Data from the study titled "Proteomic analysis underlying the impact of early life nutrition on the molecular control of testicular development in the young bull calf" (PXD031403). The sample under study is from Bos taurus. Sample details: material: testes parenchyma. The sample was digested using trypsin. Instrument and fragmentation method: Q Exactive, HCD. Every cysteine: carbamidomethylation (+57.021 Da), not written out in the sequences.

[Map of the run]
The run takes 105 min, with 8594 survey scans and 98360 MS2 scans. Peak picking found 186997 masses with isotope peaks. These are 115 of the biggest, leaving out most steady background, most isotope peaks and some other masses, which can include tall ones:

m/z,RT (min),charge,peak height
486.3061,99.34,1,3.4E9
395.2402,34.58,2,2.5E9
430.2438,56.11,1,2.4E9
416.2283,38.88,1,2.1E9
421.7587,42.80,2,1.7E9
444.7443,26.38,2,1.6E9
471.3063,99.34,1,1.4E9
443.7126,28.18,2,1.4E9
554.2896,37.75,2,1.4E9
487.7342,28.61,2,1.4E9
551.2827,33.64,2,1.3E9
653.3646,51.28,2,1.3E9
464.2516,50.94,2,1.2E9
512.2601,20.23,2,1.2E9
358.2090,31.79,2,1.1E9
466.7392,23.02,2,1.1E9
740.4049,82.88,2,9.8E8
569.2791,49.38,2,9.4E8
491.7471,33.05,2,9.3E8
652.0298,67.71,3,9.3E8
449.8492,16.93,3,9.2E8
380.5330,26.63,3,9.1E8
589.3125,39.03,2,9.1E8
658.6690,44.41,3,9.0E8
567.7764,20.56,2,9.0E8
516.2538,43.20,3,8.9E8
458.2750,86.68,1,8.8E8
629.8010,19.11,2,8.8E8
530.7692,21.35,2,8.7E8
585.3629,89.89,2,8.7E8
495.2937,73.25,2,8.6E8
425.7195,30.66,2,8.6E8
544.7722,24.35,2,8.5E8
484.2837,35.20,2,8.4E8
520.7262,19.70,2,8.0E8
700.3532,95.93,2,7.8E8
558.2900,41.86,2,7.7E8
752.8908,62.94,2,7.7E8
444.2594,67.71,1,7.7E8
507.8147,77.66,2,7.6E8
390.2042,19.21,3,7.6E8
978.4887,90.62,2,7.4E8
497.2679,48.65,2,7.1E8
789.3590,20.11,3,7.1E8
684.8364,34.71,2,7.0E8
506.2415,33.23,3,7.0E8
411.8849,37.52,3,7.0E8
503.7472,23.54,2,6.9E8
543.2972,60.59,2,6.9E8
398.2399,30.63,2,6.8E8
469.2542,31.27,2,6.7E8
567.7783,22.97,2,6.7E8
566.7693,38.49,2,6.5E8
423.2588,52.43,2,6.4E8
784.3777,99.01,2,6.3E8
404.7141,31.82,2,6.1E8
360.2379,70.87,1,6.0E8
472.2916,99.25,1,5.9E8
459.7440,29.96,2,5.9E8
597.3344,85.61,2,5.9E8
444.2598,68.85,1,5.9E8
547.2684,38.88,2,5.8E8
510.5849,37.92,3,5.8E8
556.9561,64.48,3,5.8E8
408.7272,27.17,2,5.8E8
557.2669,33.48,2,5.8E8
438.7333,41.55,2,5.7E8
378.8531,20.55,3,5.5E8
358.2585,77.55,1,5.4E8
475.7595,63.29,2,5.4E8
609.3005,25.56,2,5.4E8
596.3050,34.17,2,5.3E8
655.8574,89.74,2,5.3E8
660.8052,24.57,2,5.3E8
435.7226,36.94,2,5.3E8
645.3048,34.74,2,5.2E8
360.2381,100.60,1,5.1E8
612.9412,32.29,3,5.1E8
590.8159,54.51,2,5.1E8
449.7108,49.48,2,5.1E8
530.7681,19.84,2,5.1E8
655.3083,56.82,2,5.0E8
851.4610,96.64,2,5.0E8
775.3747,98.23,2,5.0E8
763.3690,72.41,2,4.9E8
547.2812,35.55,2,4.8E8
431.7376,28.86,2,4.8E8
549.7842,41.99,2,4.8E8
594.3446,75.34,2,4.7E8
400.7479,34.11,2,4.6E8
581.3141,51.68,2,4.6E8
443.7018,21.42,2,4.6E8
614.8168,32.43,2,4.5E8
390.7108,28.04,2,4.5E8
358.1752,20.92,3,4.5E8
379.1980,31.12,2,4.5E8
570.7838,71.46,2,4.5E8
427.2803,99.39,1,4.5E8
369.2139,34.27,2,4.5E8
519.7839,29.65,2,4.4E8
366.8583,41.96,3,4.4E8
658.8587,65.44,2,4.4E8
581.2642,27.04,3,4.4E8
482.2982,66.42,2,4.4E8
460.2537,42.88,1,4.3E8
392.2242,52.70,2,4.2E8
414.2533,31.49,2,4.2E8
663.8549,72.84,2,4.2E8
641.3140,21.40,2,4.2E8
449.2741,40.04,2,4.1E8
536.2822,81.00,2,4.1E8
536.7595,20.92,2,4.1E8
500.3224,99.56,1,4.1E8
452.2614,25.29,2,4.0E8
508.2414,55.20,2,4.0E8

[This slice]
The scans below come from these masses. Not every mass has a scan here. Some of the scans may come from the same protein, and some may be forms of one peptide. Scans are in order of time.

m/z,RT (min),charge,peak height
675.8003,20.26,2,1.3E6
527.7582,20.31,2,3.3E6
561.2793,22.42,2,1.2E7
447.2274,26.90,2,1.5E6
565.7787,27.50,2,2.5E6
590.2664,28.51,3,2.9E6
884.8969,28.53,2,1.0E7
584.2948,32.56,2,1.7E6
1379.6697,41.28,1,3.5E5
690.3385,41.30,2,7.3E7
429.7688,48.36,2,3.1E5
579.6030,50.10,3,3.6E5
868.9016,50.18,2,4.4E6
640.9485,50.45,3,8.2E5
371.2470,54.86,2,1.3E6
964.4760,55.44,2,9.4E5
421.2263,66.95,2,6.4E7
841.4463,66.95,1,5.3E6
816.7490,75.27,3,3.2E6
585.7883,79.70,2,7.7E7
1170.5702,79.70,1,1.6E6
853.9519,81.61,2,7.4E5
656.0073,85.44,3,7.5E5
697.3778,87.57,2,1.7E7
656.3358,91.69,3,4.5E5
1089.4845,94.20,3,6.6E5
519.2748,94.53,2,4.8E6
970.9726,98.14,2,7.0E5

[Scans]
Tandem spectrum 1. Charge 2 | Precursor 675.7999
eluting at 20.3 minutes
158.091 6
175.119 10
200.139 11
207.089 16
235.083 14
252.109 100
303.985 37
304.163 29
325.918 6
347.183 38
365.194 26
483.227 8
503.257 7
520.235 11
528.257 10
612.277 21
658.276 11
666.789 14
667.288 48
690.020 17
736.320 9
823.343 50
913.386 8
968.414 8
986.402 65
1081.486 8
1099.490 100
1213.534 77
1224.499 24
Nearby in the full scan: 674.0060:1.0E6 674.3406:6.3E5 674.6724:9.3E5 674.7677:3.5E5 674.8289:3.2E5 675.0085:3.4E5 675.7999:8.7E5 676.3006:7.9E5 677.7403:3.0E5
Fragment ions:
175.119  y1
304.163  y2
520.235  y4
823.343  y7
986.402  y8
1099.490  y9
1213.534  y10
252.109  b2
365.194  b3
528.257  b4
158.091  y1-17
1081.486  y9-18
235.083  b2-17
347.183  b3-18
666.789  precursor-18^2
667.288  precursor-17^2
Best candidate: HNLYSSESEER 99%
Source protein: Nicotinamide/nicotinic acid mononucleotide adenylyltransferase 1 (NMNAT1, Q0VD50)

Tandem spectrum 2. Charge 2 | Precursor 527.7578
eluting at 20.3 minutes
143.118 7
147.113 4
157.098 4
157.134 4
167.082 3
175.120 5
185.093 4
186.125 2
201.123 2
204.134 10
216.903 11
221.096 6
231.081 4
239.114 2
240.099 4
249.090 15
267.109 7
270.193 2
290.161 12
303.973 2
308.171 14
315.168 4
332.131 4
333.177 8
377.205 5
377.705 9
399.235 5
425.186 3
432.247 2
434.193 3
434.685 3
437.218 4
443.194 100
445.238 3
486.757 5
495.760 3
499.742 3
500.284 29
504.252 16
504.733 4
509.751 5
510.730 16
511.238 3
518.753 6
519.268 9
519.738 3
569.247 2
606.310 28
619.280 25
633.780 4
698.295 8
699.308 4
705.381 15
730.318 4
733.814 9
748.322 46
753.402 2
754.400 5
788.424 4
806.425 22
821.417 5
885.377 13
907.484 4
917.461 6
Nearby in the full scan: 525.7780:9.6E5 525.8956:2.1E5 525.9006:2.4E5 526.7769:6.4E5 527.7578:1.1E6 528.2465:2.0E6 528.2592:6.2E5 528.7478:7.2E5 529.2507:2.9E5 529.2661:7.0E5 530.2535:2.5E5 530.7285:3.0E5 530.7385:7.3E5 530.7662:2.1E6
Fragment ions:
147.113  y1
204.134  y2
333.177  y3
432.247  y4
606.310  y6
705.381  y7
806.425  y8
907.484  y9
249.090  b2
186.125  y2-18
315.168  y3-18
788.424  y8-18
445.238  y9-18^2
185.093  b2-64
231.081  b2-18
332.131  b3-18
221.096  a2
495.760  precursor-64^2
518.753  precursor-18^2
Best candidate: M(ox)TTVSSVEGK 99%
Source protein: Dihydrofolate reductase (DHFR, P00376)

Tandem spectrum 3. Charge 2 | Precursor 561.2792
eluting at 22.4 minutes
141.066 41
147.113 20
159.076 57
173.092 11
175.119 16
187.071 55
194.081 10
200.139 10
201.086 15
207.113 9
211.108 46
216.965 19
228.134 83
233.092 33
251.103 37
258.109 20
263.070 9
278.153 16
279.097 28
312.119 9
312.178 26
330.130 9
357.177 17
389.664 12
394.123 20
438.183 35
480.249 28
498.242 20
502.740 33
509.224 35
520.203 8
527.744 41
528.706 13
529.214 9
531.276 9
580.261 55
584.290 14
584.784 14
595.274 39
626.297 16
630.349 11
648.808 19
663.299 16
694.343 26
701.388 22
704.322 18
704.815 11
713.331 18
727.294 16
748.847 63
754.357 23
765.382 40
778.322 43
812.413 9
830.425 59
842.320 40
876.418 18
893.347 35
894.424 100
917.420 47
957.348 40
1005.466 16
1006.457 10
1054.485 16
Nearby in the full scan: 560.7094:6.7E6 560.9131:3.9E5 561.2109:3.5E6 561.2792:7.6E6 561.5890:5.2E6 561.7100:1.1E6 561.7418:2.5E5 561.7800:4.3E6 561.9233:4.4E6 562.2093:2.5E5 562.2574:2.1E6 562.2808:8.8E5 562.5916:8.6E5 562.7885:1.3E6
Fragment ions:
147.113  y1
480.249  y4
595.274  y5
694.343  y6
765.382  y7
894.424  y8
228.134  b2
357.177  b3
531.276  y5-64
630.349  y6-64
701.388  y7-64
830.425  y8-64
876.418  y8-18
502.740  y9-18^2
211.108  b2-17
200.139  a2
Best candidate: VQEAVDSM(ox)VK 99%
Source protein: Protein FAM136A (FAM136A, Q2HJI3)
Probably mixed in: YDDM(ox)AACMK (2+, m/z 560.71): y2 278.153, b2 279.097, b3 394.123, y3 438.183, y4 509.224, y5 580.261, y6 727.294, y7 842.320, y8 957.348

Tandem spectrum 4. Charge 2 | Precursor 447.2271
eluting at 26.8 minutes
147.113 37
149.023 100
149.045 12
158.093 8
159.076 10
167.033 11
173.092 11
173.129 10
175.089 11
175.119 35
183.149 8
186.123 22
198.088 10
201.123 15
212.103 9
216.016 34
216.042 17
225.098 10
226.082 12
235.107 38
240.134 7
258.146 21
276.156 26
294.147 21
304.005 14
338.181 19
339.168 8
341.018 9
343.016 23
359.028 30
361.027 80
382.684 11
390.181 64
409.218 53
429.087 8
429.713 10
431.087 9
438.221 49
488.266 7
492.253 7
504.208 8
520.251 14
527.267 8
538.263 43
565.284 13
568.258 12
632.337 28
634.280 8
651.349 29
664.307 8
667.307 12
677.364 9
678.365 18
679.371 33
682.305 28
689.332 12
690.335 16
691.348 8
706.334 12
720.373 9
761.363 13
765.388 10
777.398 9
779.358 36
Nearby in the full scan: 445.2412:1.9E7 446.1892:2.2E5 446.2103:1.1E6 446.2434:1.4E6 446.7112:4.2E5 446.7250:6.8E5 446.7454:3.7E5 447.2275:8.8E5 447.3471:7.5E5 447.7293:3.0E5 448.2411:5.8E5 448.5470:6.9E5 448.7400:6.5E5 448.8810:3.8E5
Fragment ions:
175.119  y1
338.181  y2
409.218  y3
538.263  y4
651.349  y5
765.388  y6
158.093  y1-17
520.251  y4-18
225.098  b2-18
226.082  b2-17
339.168  b3-17
438.221  precursor-18^2
Best candidate: QNLEAYR 99%
Source protein: MICOS complex subunit MIC25 (CHCHD6, Q32L35)

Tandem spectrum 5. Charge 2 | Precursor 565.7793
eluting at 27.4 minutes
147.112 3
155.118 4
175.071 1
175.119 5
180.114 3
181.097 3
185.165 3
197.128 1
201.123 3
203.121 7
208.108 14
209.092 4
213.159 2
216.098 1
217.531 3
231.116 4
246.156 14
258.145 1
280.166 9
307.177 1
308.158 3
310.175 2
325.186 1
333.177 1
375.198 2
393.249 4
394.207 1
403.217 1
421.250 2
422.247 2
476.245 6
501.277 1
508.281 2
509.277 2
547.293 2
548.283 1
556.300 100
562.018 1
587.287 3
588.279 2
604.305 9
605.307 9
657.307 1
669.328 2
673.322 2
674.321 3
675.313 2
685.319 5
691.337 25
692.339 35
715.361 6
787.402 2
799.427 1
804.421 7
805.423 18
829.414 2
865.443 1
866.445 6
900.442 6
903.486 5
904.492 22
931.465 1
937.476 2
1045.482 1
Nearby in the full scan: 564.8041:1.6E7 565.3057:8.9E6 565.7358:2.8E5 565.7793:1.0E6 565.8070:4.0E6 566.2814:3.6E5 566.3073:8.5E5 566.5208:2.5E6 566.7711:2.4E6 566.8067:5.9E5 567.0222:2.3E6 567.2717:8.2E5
Fragment ions:
147.112  y1
715.361  y6
829.414  y7
900.442  y8
231.116  b2
203.121  a2
Best candidate: VMANPEQVDK 90%
Source protein: X-ray repair cross-complementing protein 6 (XRCC6, F1MMD5)
Probably mixed in: QPVLSQTEAR (2+, m/z 564.80): y1 175.119, y2 246.156, b3 325.186, y3 375.198, y4 476.245, y5 604.305, y6 691.337, y7 804.421, y8 903.486

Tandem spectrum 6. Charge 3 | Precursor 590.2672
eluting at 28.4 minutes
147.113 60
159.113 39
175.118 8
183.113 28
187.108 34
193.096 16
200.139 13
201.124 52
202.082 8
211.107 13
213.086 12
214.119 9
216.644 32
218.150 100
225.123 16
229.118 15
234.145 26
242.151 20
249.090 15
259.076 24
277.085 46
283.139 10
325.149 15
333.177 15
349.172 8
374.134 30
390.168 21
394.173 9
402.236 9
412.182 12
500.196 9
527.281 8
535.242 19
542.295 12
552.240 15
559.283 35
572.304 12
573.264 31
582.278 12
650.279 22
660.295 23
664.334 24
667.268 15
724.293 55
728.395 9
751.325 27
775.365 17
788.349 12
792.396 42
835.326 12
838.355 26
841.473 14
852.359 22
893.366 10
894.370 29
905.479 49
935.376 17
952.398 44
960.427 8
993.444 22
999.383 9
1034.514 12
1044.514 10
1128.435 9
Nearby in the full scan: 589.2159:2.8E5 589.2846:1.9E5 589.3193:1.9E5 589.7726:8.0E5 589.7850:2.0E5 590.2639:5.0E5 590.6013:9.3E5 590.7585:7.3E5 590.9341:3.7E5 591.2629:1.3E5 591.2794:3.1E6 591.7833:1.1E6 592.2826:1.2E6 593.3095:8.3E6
Fragment ions:
175.118  y1
552.240  y4
667.268  y5
724.293  y6
852.359  y7
999.383  y8
500.196  y8^2
1128.435  y9
242.151  b2
542.295  b6
660.295  y6-64
788.349  y7-64
835.326  y7-17
225.123  b2-17
Best candidate: IQGGSVVEM(ox)QGDEM(ox)TR 90%
Source protein: Isocitrate dehydrogenase [NADP] cytoplasmic (IDH1, Q9XSG3)
Probably mixed in: EVNSTDWDSK (2+, m/z 590.76): y1 147.113, b2 229.118, y2 234.145, y3 349.172, y5 650.279, y6 751.325, y7 838.355, y8 952.398

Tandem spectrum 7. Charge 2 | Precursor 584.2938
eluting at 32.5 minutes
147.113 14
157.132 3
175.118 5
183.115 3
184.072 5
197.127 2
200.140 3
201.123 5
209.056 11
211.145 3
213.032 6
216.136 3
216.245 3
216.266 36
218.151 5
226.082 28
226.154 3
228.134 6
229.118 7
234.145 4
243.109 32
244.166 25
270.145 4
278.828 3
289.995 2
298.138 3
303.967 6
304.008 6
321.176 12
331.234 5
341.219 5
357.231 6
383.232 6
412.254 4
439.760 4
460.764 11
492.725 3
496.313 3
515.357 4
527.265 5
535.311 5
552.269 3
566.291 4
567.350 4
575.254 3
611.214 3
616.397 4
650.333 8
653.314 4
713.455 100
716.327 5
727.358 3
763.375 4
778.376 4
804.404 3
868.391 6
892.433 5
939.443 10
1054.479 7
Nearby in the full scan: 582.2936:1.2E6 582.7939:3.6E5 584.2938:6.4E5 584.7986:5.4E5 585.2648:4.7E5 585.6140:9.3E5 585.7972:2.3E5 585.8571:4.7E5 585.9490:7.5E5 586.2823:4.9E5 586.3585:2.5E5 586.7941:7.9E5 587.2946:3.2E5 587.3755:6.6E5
Fragment ions: no ion series assigned
Best candidate: not identified

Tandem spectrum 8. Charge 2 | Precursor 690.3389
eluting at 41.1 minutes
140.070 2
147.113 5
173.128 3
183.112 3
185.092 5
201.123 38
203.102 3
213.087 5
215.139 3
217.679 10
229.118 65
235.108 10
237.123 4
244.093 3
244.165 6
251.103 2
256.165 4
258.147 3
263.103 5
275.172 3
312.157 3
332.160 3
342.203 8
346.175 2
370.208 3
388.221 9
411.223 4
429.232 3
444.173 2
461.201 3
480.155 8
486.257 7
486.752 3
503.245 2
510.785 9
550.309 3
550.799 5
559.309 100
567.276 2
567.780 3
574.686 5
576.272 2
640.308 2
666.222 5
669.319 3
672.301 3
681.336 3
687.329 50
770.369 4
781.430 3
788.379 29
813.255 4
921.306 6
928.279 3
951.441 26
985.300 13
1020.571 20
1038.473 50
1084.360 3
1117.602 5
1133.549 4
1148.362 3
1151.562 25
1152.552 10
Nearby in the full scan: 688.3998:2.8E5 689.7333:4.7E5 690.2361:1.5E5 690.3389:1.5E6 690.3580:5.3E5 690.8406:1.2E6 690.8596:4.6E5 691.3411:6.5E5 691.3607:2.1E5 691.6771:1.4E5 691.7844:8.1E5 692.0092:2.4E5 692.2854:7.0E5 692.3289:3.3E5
Fragment ions:
147.113  y1
244.165  y2
388.221  y4
503.245  y5
687.329  y7
788.379  y8
951.441  y9
1038.473  y10
1151.562  y11
229.118  b2
342.203  b3
429.232  b4
370.208  y4-18
669.319  y7-18
770.369  y8-18
1133.549  y11-18
567.276  y11-18^2
411.223  b4-18
201.123  a2
681.336  precursor-18^2
185.092  internal PS
251.103  internal SY
444.173  internal PSDGS
567.780  y11-18^2 13C
Best candidate: VEISYTPSDGSPK 99%
Source protein: Isocitrate dehydrogenase [NADP] cytoplasmic (IDH1, Q9XSG3)

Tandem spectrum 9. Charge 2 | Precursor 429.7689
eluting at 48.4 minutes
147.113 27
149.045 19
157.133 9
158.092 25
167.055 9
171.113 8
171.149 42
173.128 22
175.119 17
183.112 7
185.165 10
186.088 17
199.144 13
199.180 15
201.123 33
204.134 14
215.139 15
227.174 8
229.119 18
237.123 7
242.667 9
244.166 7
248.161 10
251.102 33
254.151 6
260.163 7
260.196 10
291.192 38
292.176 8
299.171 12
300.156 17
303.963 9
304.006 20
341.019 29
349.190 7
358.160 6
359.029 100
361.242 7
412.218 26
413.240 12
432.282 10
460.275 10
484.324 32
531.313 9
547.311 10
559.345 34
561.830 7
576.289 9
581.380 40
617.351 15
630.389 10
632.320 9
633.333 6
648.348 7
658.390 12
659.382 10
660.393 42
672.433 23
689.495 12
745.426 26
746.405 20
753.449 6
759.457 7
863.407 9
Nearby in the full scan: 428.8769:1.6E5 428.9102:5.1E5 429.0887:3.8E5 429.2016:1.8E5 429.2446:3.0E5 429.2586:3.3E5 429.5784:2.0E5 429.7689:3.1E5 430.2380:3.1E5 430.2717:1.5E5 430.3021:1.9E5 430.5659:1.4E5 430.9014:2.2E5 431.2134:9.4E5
Fragment ions:
147.113  y1
248.161  y2
361.242  y3
432.282  y4
547.311  y5
660.393  y6
759.457  y7
199.144  b2
171.149  a2
Best candidate: VVLDAITK 99%
Source protein: SWI/SNF-related matrix-associated actin-dependent regulator of chromatin subfamily A-like protein 1 (SMARCAL1, Q9TTA5)
Probably mixed in: NAIVEALK (2+, m/z 429.26): b2 186.088, y2 260.196, b3 299.171, y4 460.275, y5 559.345, y6 672.433

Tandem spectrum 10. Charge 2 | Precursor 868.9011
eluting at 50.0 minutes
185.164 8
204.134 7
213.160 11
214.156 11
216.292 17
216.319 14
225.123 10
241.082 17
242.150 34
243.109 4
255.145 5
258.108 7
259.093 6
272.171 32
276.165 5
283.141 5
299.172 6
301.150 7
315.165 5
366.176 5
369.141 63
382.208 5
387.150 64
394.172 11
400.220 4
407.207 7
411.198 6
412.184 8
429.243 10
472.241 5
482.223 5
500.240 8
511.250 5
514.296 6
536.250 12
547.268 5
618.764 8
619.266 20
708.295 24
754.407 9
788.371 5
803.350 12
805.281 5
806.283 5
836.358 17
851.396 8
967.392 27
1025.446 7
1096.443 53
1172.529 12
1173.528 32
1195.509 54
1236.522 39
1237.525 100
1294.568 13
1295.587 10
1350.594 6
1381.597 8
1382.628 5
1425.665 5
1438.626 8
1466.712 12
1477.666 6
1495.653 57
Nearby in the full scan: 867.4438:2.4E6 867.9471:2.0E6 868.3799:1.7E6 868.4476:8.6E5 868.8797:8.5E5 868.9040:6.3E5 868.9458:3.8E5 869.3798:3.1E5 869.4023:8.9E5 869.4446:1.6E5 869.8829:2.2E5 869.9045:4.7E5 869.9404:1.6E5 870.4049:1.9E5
Relative to scan 6, the neutral mass is about 31.99 Da lighter. Recurring here: scan 6's b2. Moved by the same mass: that scan's y8 to 967.392, y9 to 1096.443.
Fragment ions:
276.165  y2
407.207  y3
536.250  y4
708.295  y6
836.358  y7
967.392  y8
1096.443  y9
1195.509  y10
1294.568  y11
1381.597  y12
1438.626  y13
1495.653  y14
242.150  b2
299.172  b3
803.350  y15-18^2
225.123  b2-17
214.156  a2
243.109  internal QGG
301.150  internal GGSV
Best candidate: IQGGSVVEMQGDEMTR 99%
Source protein: Isocitrate dehydrogenase [NADP] cytoplasmic (IDH1, Q9XSG3)
Probably mixed in: EEQIPDGM(ox)CIDVEGK (2+, m/z 868.38): y2 204.134, b2 259.093, b3 387.150, y5 547.268, y11 1236.522, y13 1477.666

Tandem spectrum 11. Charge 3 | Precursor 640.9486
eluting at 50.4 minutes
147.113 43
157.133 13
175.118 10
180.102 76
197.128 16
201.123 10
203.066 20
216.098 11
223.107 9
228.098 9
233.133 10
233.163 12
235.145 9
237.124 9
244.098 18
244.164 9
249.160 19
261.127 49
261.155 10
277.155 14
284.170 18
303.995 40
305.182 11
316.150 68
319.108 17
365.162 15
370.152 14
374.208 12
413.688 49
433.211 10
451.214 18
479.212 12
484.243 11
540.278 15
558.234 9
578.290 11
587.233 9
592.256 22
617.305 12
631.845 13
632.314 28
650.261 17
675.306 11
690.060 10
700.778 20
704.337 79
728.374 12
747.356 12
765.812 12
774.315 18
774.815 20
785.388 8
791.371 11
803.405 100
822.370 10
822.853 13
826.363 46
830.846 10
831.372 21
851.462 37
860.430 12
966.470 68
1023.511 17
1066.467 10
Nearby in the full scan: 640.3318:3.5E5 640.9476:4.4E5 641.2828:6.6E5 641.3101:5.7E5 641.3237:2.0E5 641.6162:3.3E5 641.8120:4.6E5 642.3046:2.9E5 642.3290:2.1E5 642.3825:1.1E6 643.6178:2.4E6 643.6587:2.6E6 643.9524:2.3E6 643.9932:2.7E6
Fragment ions:
147.113  y1
305.182  y3
592.256  y6
365.162  y7^2
826.363  y8
413.688  y8^2
650.261  y12^2
700.778  y13^2
774.315  y14^2
830.846  y15^2
261.127  b2
374.208  b3
201.123  y2-17
765.812  y14-17^2
197.128  b2-64
233.133  a2
774.815  y14^2 13C
Best candidate: IM(ox)LFTNEDDPHGDDSAK 99%
Source protein: X-ray repair cross-complementing protein 6 (XRCC6, F1MMD5)

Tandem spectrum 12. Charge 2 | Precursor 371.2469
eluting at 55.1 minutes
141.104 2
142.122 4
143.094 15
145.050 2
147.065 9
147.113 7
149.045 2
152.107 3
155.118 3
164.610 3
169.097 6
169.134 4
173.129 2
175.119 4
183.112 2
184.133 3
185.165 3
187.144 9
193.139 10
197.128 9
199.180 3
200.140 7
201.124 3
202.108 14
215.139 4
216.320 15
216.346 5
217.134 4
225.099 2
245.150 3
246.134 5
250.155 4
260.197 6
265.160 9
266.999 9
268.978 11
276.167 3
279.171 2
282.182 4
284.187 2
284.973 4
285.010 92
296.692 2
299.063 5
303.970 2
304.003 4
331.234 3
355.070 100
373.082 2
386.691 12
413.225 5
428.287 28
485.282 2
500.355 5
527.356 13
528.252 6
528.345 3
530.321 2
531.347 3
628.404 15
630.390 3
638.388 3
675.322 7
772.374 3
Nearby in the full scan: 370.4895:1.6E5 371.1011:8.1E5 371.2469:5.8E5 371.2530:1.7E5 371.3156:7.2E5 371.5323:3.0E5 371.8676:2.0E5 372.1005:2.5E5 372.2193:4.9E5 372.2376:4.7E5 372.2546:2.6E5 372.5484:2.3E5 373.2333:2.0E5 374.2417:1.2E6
Fragment ions:
147.113  y1
260.197  y2
331.234  y3
428.287  y4
527.356  y5
628.404  y6
215.139  b2
197.128  b2-18
187.144  a2
Best candidate: LTVPALK 99%
Source protein: X-ray repair cross-complementing protein 6 (XRCC6, F1MMD5)

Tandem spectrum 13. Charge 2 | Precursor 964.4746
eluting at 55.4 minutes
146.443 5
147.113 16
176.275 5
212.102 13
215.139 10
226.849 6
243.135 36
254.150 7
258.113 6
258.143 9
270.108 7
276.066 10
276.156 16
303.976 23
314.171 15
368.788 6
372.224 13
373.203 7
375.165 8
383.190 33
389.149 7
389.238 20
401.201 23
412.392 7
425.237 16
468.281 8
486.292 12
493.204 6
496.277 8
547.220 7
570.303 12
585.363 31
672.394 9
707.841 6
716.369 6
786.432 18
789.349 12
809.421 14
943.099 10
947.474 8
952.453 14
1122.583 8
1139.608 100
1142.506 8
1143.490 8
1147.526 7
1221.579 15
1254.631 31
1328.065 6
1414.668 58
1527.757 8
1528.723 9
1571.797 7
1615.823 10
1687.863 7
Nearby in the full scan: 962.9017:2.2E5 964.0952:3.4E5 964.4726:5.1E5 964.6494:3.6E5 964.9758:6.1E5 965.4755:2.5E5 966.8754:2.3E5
Fragment ions:
147.113  y1
276.156  y2
389.238  y3
585.363  y5
672.394  y6
786.432  y7
1139.608  y10
570.303  y10^2
1254.631  y11
1414.668  y12
707.841  y12^2
1527.757  y13
243.135  b2
314.171  b3
401.201  b4
789.349  b7
1142.506  b10
258.143  y2-18
1122.583  y10-17
383.190  b4-18
496.277  b5-18
215.139  a2
276.066  internal CD
389.149  internal ICD
Best candidate: LEASICDPQQNSPVLEK 99%
Source protein: Nicotinamide/nicotinic acid mononucleotide adenylyltransferase 1 (NMNAT1, Q0VD50)

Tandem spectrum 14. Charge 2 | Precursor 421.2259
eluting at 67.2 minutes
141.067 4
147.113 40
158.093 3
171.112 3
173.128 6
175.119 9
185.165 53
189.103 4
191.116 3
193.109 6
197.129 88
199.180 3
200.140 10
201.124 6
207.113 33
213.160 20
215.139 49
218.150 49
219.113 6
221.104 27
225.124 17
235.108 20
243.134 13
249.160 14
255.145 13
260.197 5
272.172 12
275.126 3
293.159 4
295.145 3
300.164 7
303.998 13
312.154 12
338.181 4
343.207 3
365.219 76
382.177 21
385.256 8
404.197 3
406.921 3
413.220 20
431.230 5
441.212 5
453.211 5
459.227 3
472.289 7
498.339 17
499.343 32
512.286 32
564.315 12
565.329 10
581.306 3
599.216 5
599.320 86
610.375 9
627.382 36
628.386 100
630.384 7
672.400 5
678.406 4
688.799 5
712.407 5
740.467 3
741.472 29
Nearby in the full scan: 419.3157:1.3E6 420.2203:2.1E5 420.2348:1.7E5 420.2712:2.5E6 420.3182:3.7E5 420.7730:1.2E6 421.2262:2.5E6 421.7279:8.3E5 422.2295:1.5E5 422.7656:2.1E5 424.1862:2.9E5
Fragment ions:
147.113  y1
218.150  y2
365.219  y3
512.286  y4
599.320  y5
300.164  y5^2
712.407  y6
243.134  b2
200.140  y2-18
201.124  y2-17
581.306  y5-18
225.124  b2-18
312.154  b3-18
459.227  b4-18
215.139  a2
382.177  internal SFF
453.211  internal SFFA
Best candidate: ELSFFAK 99%
Source protein: Isocitrate dehydrogenase [NADP] cytoplasmic (IDH1, Q9XSG3)
Probably mixed in: VLELIPR (2+, m/z 420.27): y1 175.119, b2 213.160, y2 272.172, y3 385.256, y4 498.339, y5 627.382, y6 740.467

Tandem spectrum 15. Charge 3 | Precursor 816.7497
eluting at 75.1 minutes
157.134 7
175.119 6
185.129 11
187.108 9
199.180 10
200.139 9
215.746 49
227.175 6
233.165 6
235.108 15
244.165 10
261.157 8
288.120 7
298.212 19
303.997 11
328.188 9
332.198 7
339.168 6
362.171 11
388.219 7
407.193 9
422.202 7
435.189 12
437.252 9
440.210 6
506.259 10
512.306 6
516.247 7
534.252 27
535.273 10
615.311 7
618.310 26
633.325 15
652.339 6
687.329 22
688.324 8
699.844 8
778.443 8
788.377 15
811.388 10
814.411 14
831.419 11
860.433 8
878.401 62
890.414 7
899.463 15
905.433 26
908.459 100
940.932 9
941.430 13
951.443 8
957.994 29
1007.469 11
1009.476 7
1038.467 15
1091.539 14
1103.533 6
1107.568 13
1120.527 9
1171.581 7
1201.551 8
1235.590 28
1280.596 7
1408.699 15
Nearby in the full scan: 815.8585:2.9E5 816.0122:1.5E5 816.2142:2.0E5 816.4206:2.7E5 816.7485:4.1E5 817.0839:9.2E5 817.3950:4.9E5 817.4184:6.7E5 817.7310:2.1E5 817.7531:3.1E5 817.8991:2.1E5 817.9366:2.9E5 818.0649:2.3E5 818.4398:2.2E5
Relative to scan 8, the neutral mass is about 1068.56 Da heavier. The peaks in common include scan 8's y2, y4, y7, y8, y9 and y10.
Fragment ions:
244.165  y2
388.219  y4
687.329  y7
788.377  y8
951.443  y9
1038.467  y10
1280.596  y12
831.419  y16^2
908.459  y18^2
957.994  y19^2
288.120  b3
435.189  b4
534.252  b5
633.325  b6
899.463  y18-18^2
516.247  b5-18
615.311  b6-18
407.193  a4
506.259  a5
362.171  internal DFV
437.252  internal PGPGK
Best candidate: ATDFVVPGPGKVEISYTPSDGSPK 98%
Source protein: Isocitrate dehydrogenase [NADP] cytoplasmic (IDH1, Q9XSG3)
Probably mixed in: AILVDLEPGTM(ox)DSVR (2+, m/z 816.42): y1 175.119, b2 185.129, b3 298.212, b5 512.306, y8 878.401, y10 1120.527

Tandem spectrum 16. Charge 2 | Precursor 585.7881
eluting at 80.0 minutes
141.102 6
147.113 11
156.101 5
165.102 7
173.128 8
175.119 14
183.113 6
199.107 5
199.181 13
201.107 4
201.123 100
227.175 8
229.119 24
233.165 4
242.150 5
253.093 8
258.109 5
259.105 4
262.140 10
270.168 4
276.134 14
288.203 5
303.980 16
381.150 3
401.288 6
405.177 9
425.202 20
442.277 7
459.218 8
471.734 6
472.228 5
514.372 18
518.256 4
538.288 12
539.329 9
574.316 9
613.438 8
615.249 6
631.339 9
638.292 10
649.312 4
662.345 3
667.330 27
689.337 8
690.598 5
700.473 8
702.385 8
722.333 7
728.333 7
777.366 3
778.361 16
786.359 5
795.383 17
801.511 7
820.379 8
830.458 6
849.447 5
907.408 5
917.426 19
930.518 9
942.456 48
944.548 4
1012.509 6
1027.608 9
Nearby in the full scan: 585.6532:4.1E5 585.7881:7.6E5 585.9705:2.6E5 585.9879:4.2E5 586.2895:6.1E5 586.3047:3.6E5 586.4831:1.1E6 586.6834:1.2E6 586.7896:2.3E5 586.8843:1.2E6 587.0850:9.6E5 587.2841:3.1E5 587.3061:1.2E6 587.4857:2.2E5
Fragment ions:
147.113  y1
262.140  y2
425.202  y3
538.288  y4
667.330  y5
795.383  y6
942.456  y7
471.734  y7^2
229.119  b2
778.361  y6-17
201.123  a2
258.109  internal QE
276.134  internal FQ
405.177  internal FQE
Best candidate: DIFQEIYDK 99%
Source protein: Isocitrate dehydrogenase [NADP] cytoplasmic (IDH1, Q9XSG3)
Probably mixed in: DQHDTFFLRDPAQAQQLPMDYVHR (5+, m/z 586.48): y1 175.119, b3 381.150, y5 689.337, y6 820.379, y7 917.426

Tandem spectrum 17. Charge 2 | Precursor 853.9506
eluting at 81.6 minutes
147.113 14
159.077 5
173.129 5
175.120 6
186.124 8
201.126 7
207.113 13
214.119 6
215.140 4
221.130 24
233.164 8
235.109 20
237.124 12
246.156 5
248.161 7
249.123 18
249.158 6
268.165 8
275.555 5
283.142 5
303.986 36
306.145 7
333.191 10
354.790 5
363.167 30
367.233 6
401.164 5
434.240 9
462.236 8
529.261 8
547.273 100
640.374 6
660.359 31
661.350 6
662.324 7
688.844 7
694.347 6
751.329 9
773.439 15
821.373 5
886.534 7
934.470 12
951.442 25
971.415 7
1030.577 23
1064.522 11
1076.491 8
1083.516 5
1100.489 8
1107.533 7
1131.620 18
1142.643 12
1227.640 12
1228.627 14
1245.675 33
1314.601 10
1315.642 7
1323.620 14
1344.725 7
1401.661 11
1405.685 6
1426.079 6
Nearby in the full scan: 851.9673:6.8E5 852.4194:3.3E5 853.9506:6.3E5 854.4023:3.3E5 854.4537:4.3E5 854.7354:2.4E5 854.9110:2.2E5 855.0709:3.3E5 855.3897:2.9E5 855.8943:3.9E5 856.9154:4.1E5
Fragment ions:
147.113  y1
248.161  y2
547.273  y5
660.359  y6
773.439  y7
886.534  y8
1030.577  y10
1131.620  y11
1245.675  y12
249.123  b2
363.167  b3
462.236  b4
821.373  b8
934.470  b9
1344.725  b13
529.261  y5-18
1227.640  y12-18
1228.627  y12-17
221.130  a2
434.240  a4
159.077  internal TG
173.129  internal SL-28
186.124  internal NV-28
201.126  internal SL
214.119  internal NV
401.164  internal PSDT
Best candidate: TFNVNTGSLLLPSDTK 99%
Source protein: X-ray repair cross-complementing protein 6 (XRCC6, F1MMD5)
Probably mixed in: YAASSYLSLTDSDWK (2+, m/z 853.90): b2 235.109, b3 306.145, y2 333.191, y6 751.329, y8 951.442, y9 1064.522, y12 1401.661

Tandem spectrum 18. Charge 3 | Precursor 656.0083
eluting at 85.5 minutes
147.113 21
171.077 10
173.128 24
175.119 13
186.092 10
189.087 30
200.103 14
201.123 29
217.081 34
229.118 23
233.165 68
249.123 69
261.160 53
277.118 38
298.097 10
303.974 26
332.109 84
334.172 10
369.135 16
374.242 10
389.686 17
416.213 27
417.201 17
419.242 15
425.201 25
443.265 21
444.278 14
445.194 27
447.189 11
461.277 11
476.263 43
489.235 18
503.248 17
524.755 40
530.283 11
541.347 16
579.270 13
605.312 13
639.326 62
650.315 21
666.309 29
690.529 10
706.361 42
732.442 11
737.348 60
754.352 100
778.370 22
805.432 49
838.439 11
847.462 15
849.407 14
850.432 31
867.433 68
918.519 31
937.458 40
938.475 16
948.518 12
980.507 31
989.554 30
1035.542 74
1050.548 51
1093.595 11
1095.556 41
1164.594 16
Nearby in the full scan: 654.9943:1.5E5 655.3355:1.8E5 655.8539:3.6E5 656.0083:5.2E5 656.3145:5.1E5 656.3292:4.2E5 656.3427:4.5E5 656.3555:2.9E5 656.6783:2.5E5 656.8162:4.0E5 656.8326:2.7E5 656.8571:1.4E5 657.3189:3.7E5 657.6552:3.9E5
Fragment ions:
147.113  y1
605.312  y5
706.361  y6
805.432  y7
918.519  y8
989.554  y9
298.097  b2
369.135  b3
579.270  b5
650.315  b6
778.370  b7
389.686  b7^2
849.407  b8
425.201  b8^2
489.235  b9^2
524.755  b10^2
417.201  internal VTSE
419.242  internal HAPL
Best candidate: CHAPLAQAQALVTSELEK 99%
Source protein: Protein FAM136A (FAM136A, Q2HJI3)
Probably mixed in: FILSIAYSPDGK (2+, m/z 655.85): b2 261.160, b3 374.242, y4 416.213, b4 461.277, y5 503.248, y6 666.309, y7 737.348, y8 850.432, y9 937.458, y10 1050.548, b11 1164.594

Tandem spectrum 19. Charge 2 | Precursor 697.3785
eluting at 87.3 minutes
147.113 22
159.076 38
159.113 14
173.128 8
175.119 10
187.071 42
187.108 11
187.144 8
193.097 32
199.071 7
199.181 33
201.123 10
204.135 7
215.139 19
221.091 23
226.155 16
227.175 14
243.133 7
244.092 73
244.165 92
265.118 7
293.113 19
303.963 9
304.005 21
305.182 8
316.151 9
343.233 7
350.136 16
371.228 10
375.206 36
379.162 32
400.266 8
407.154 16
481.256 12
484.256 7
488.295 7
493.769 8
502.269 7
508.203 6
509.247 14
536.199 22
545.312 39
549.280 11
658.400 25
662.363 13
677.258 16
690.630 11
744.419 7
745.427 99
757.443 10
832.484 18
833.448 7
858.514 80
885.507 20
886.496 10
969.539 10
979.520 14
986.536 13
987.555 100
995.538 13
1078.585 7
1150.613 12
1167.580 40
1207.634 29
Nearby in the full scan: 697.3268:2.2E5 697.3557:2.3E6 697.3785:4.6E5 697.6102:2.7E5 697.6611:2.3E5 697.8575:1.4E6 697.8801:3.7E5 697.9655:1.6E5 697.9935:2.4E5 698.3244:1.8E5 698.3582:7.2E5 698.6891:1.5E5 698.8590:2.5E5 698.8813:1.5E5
Fragment ions:
175.119  y1
549.280  y4
662.363  y5
995.538  y8
1167.580  y10
227.175  b2
757.443  y6-18
199.181  a2
Best candidate: ILGDYGLICITR 90%
Source protein: Nicotinamide/nicotinic acid mononucleotide adenylyltransferase 1 (NMNAT1, Q0VD50)

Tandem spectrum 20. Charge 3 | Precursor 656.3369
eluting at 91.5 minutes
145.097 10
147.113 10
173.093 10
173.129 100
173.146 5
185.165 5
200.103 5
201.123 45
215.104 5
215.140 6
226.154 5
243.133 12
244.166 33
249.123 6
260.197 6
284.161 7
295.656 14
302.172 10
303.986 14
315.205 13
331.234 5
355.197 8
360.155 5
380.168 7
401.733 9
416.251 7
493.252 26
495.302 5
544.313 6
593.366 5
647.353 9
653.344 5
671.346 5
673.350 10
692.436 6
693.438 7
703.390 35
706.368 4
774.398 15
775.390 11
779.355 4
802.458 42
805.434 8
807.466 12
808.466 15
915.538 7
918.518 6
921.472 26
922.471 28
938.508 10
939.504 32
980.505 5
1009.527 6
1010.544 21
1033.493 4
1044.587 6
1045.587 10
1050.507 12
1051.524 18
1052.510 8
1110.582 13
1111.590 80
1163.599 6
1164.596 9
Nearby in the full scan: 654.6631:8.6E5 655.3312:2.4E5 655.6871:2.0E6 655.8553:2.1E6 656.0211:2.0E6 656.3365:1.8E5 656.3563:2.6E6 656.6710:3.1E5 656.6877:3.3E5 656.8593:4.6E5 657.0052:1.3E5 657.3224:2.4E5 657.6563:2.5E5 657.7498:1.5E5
Fragment ions:
147.113  y1
706.368  y6
805.434  y7
918.518  y8
779.355  b7
Best candidate: CHAPLAQ(deam)AQALVTSELEK 45%
Source protein: Protein FAM136A (FAM136A, Q2HJI3), if the peptide is right

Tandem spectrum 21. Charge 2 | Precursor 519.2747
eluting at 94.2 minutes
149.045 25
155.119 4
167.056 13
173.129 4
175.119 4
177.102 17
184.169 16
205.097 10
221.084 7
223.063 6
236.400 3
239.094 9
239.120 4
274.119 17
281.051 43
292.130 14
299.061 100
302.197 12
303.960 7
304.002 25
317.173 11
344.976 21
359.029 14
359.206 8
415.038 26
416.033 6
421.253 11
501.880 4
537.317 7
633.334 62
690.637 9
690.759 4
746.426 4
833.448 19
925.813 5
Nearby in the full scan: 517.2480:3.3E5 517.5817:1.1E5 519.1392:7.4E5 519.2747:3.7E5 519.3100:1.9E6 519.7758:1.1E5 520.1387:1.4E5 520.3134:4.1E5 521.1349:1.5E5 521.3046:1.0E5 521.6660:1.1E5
Fragment ions:
175.119  y1
421.253  y3
633.334  y5
317.173  y5^2
746.426  y6
833.448  y7
205.097  b2
292.130  b3
274.119  b3-18
177.102  a2
Best candidate: GFSIPDVFR 99%
Source protein: Chloride intracellular channel protein 1 (CLIC1, Q5E9B7)

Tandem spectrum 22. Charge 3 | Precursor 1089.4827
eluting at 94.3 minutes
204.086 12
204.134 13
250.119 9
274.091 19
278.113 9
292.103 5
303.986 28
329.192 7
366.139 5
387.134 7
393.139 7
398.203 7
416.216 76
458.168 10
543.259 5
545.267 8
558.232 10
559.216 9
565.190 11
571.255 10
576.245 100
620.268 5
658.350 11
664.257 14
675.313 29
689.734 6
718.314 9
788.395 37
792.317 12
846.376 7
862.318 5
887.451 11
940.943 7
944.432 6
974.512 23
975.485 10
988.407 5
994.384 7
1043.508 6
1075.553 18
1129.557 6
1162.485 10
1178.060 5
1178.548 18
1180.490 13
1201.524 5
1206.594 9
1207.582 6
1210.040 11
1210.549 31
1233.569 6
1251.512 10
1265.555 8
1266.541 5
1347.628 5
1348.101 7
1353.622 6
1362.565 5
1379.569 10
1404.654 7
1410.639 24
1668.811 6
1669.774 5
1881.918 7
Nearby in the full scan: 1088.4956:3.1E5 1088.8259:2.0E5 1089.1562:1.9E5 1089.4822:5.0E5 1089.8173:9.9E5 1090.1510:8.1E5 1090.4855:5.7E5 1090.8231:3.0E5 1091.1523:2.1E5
Fragment ions:
204.134  y2
416.216  y4
576.245  y5
675.313  y6
788.395  y7
887.451  y8
974.512  y9
1075.553  y10
1206.594  y11
1353.622  y12
1410.639  y13
944.432  y18^2
278.113  b2
393.139  b3
565.190  b5
664.257  b6
792.317  b7
994.384  b9
1180.490  b11
1251.512  b12
1379.569  b13
398.203  y4-18
558.232  y5-18
559.216  y5-17
862.318  b8-17
1362.565  b13-17
250.119  a2
Best candidate: NYDGDVQSDSVAQGYGSLGM(ox)MTSVLVCPDGK 85%; else NYDGDVQSDSVAQGYGSLGMM(ox)TSVLVCPDGK 10%
Same sequence; the site is what is uncertain.
Source protein: Isocitrate dehydrogenase [NADP] cytoplasmic (IDH1, Q9XSG3)

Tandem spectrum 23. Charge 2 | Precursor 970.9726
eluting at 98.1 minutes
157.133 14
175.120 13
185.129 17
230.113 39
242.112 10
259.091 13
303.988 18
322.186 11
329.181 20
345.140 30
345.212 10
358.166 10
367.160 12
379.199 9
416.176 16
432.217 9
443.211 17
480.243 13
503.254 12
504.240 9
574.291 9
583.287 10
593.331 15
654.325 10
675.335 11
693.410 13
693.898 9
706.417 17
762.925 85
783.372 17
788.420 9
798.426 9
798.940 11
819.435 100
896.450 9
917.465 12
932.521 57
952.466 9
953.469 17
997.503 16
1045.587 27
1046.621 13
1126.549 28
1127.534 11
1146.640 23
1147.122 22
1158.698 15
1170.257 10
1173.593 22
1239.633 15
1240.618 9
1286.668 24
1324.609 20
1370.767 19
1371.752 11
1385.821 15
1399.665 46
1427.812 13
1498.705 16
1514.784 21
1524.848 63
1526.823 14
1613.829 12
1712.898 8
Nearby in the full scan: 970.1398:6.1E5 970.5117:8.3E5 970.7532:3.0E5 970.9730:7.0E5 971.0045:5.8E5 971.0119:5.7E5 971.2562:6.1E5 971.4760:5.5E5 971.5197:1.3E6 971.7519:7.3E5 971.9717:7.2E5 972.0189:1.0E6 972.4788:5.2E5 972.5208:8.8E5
Fragment ions:
379.199  y3
583.287  y5
654.325  y6
783.372  y7
896.450  y8
997.503  y9
1126.549  y10
1239.633  y11
1399.665  y12
1498.705  y13
185.129  b2
443.211  b4
157.133  a2
Best candidate: ALEEVCIETIEAGFMTK 99%
Source protein: Isocitrate dehydrogenase [NADP] cytoplasmic (IDH1, Q9XSG3)

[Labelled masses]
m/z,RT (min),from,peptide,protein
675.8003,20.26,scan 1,HNLYSSESEER,NMNAT1
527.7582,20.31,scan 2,M(ox)TTVSSVEGK,DHFR
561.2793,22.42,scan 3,VQEAVDSM(ox)VK,FAM136A
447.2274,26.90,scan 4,QNLEAYR,CHCHD6
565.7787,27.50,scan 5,VMANPEQVDK,XRCC6
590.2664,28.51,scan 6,IQGGSVVEM(ox)QGDEM(ox)TR,IDH1
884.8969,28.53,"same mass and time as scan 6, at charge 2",IQGGSVVEM(ox)QGDEM(ox)TR,IDH1
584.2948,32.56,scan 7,no label,-
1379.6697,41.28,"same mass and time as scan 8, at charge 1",VEISYTPSDGSPK,IDH1
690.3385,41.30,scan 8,VEISYTPSDGSPK,IDH1
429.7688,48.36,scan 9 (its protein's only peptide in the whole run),VVLDAITK,SMARCAL1 (rests on one peptide)
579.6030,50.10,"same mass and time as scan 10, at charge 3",IQGGSVVEMQGDEMTR,IDH1
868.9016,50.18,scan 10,IQGGSVVEMQGDEMTR,IDH1
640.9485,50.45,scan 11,IM(ox)LFTNEDDPHGDDSAK,XRCC6
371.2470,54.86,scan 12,LTVPALK,XRCC6
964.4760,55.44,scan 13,LEASICDPQQNSPVLEK,NMNAT1
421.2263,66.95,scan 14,ELSFFAK,IDH1
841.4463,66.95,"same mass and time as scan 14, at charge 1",ELSFFAK,IDH1
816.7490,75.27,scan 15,ATDFVVPGPGKVEISYTPSDGSPK,IDH1
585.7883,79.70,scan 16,DIFQEIYDK,IDH1
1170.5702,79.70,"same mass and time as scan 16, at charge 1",DIFQEIYDK,IDH1
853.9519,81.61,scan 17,TFNVNTGSLLLPSDTK,XRCC6
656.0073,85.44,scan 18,CHAPLAQAQALVTSELEK,FAM136A
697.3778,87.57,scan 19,ILGDYGLICITR,NMNAT1
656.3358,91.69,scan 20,CHAPLAQ(deam)AQALVTSELEK (only a guess),"FAM136A, if the peptide is right"
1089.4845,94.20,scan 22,NYDGDVQSDSVAQGYGSLGM(ox)MTSVLVCPDGK (site uncertain),IDH1
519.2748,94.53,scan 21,GFSIPDVFR,CLIC1
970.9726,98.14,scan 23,ALEEVCIETIEAGFMTK,IDH1

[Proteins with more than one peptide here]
- Scans 1, 13 and 19: 3 peptides of Nicotinamide/nicotinic acid mononucleotide adenylyltransferase 1 (NMNAT1, Q0VD50). These scans cover residues 106-122, 179-190 and 253-263 of its 281 residues.
- Scans 3 and 18: 2 peptides of Protein FAM136A (FAM136A, Q2HJI3). These scans cover residues 9-18 and 57-74 of its 138 residues. Scan 20 may belong here too.
- Scans 5, 11, 12 and 17: 4 peptides of X-ray repair cross-complementing protein 6 (XRCC6, F1MMD5). These scans cover residues 214-230, 349-364, 499-508 and 623-629 of its 657 residues.
- Scans 6, 8, 10, 14, 15, 16, 22 and 23: 7 peptides of Isocitrate dehydrogenase [NADP] cytoplasmic (IDH1, Q9XSG3). These scans cover residues 5-20, 141-164, 225-233, 271-301 and 351-374 of its 414 residues.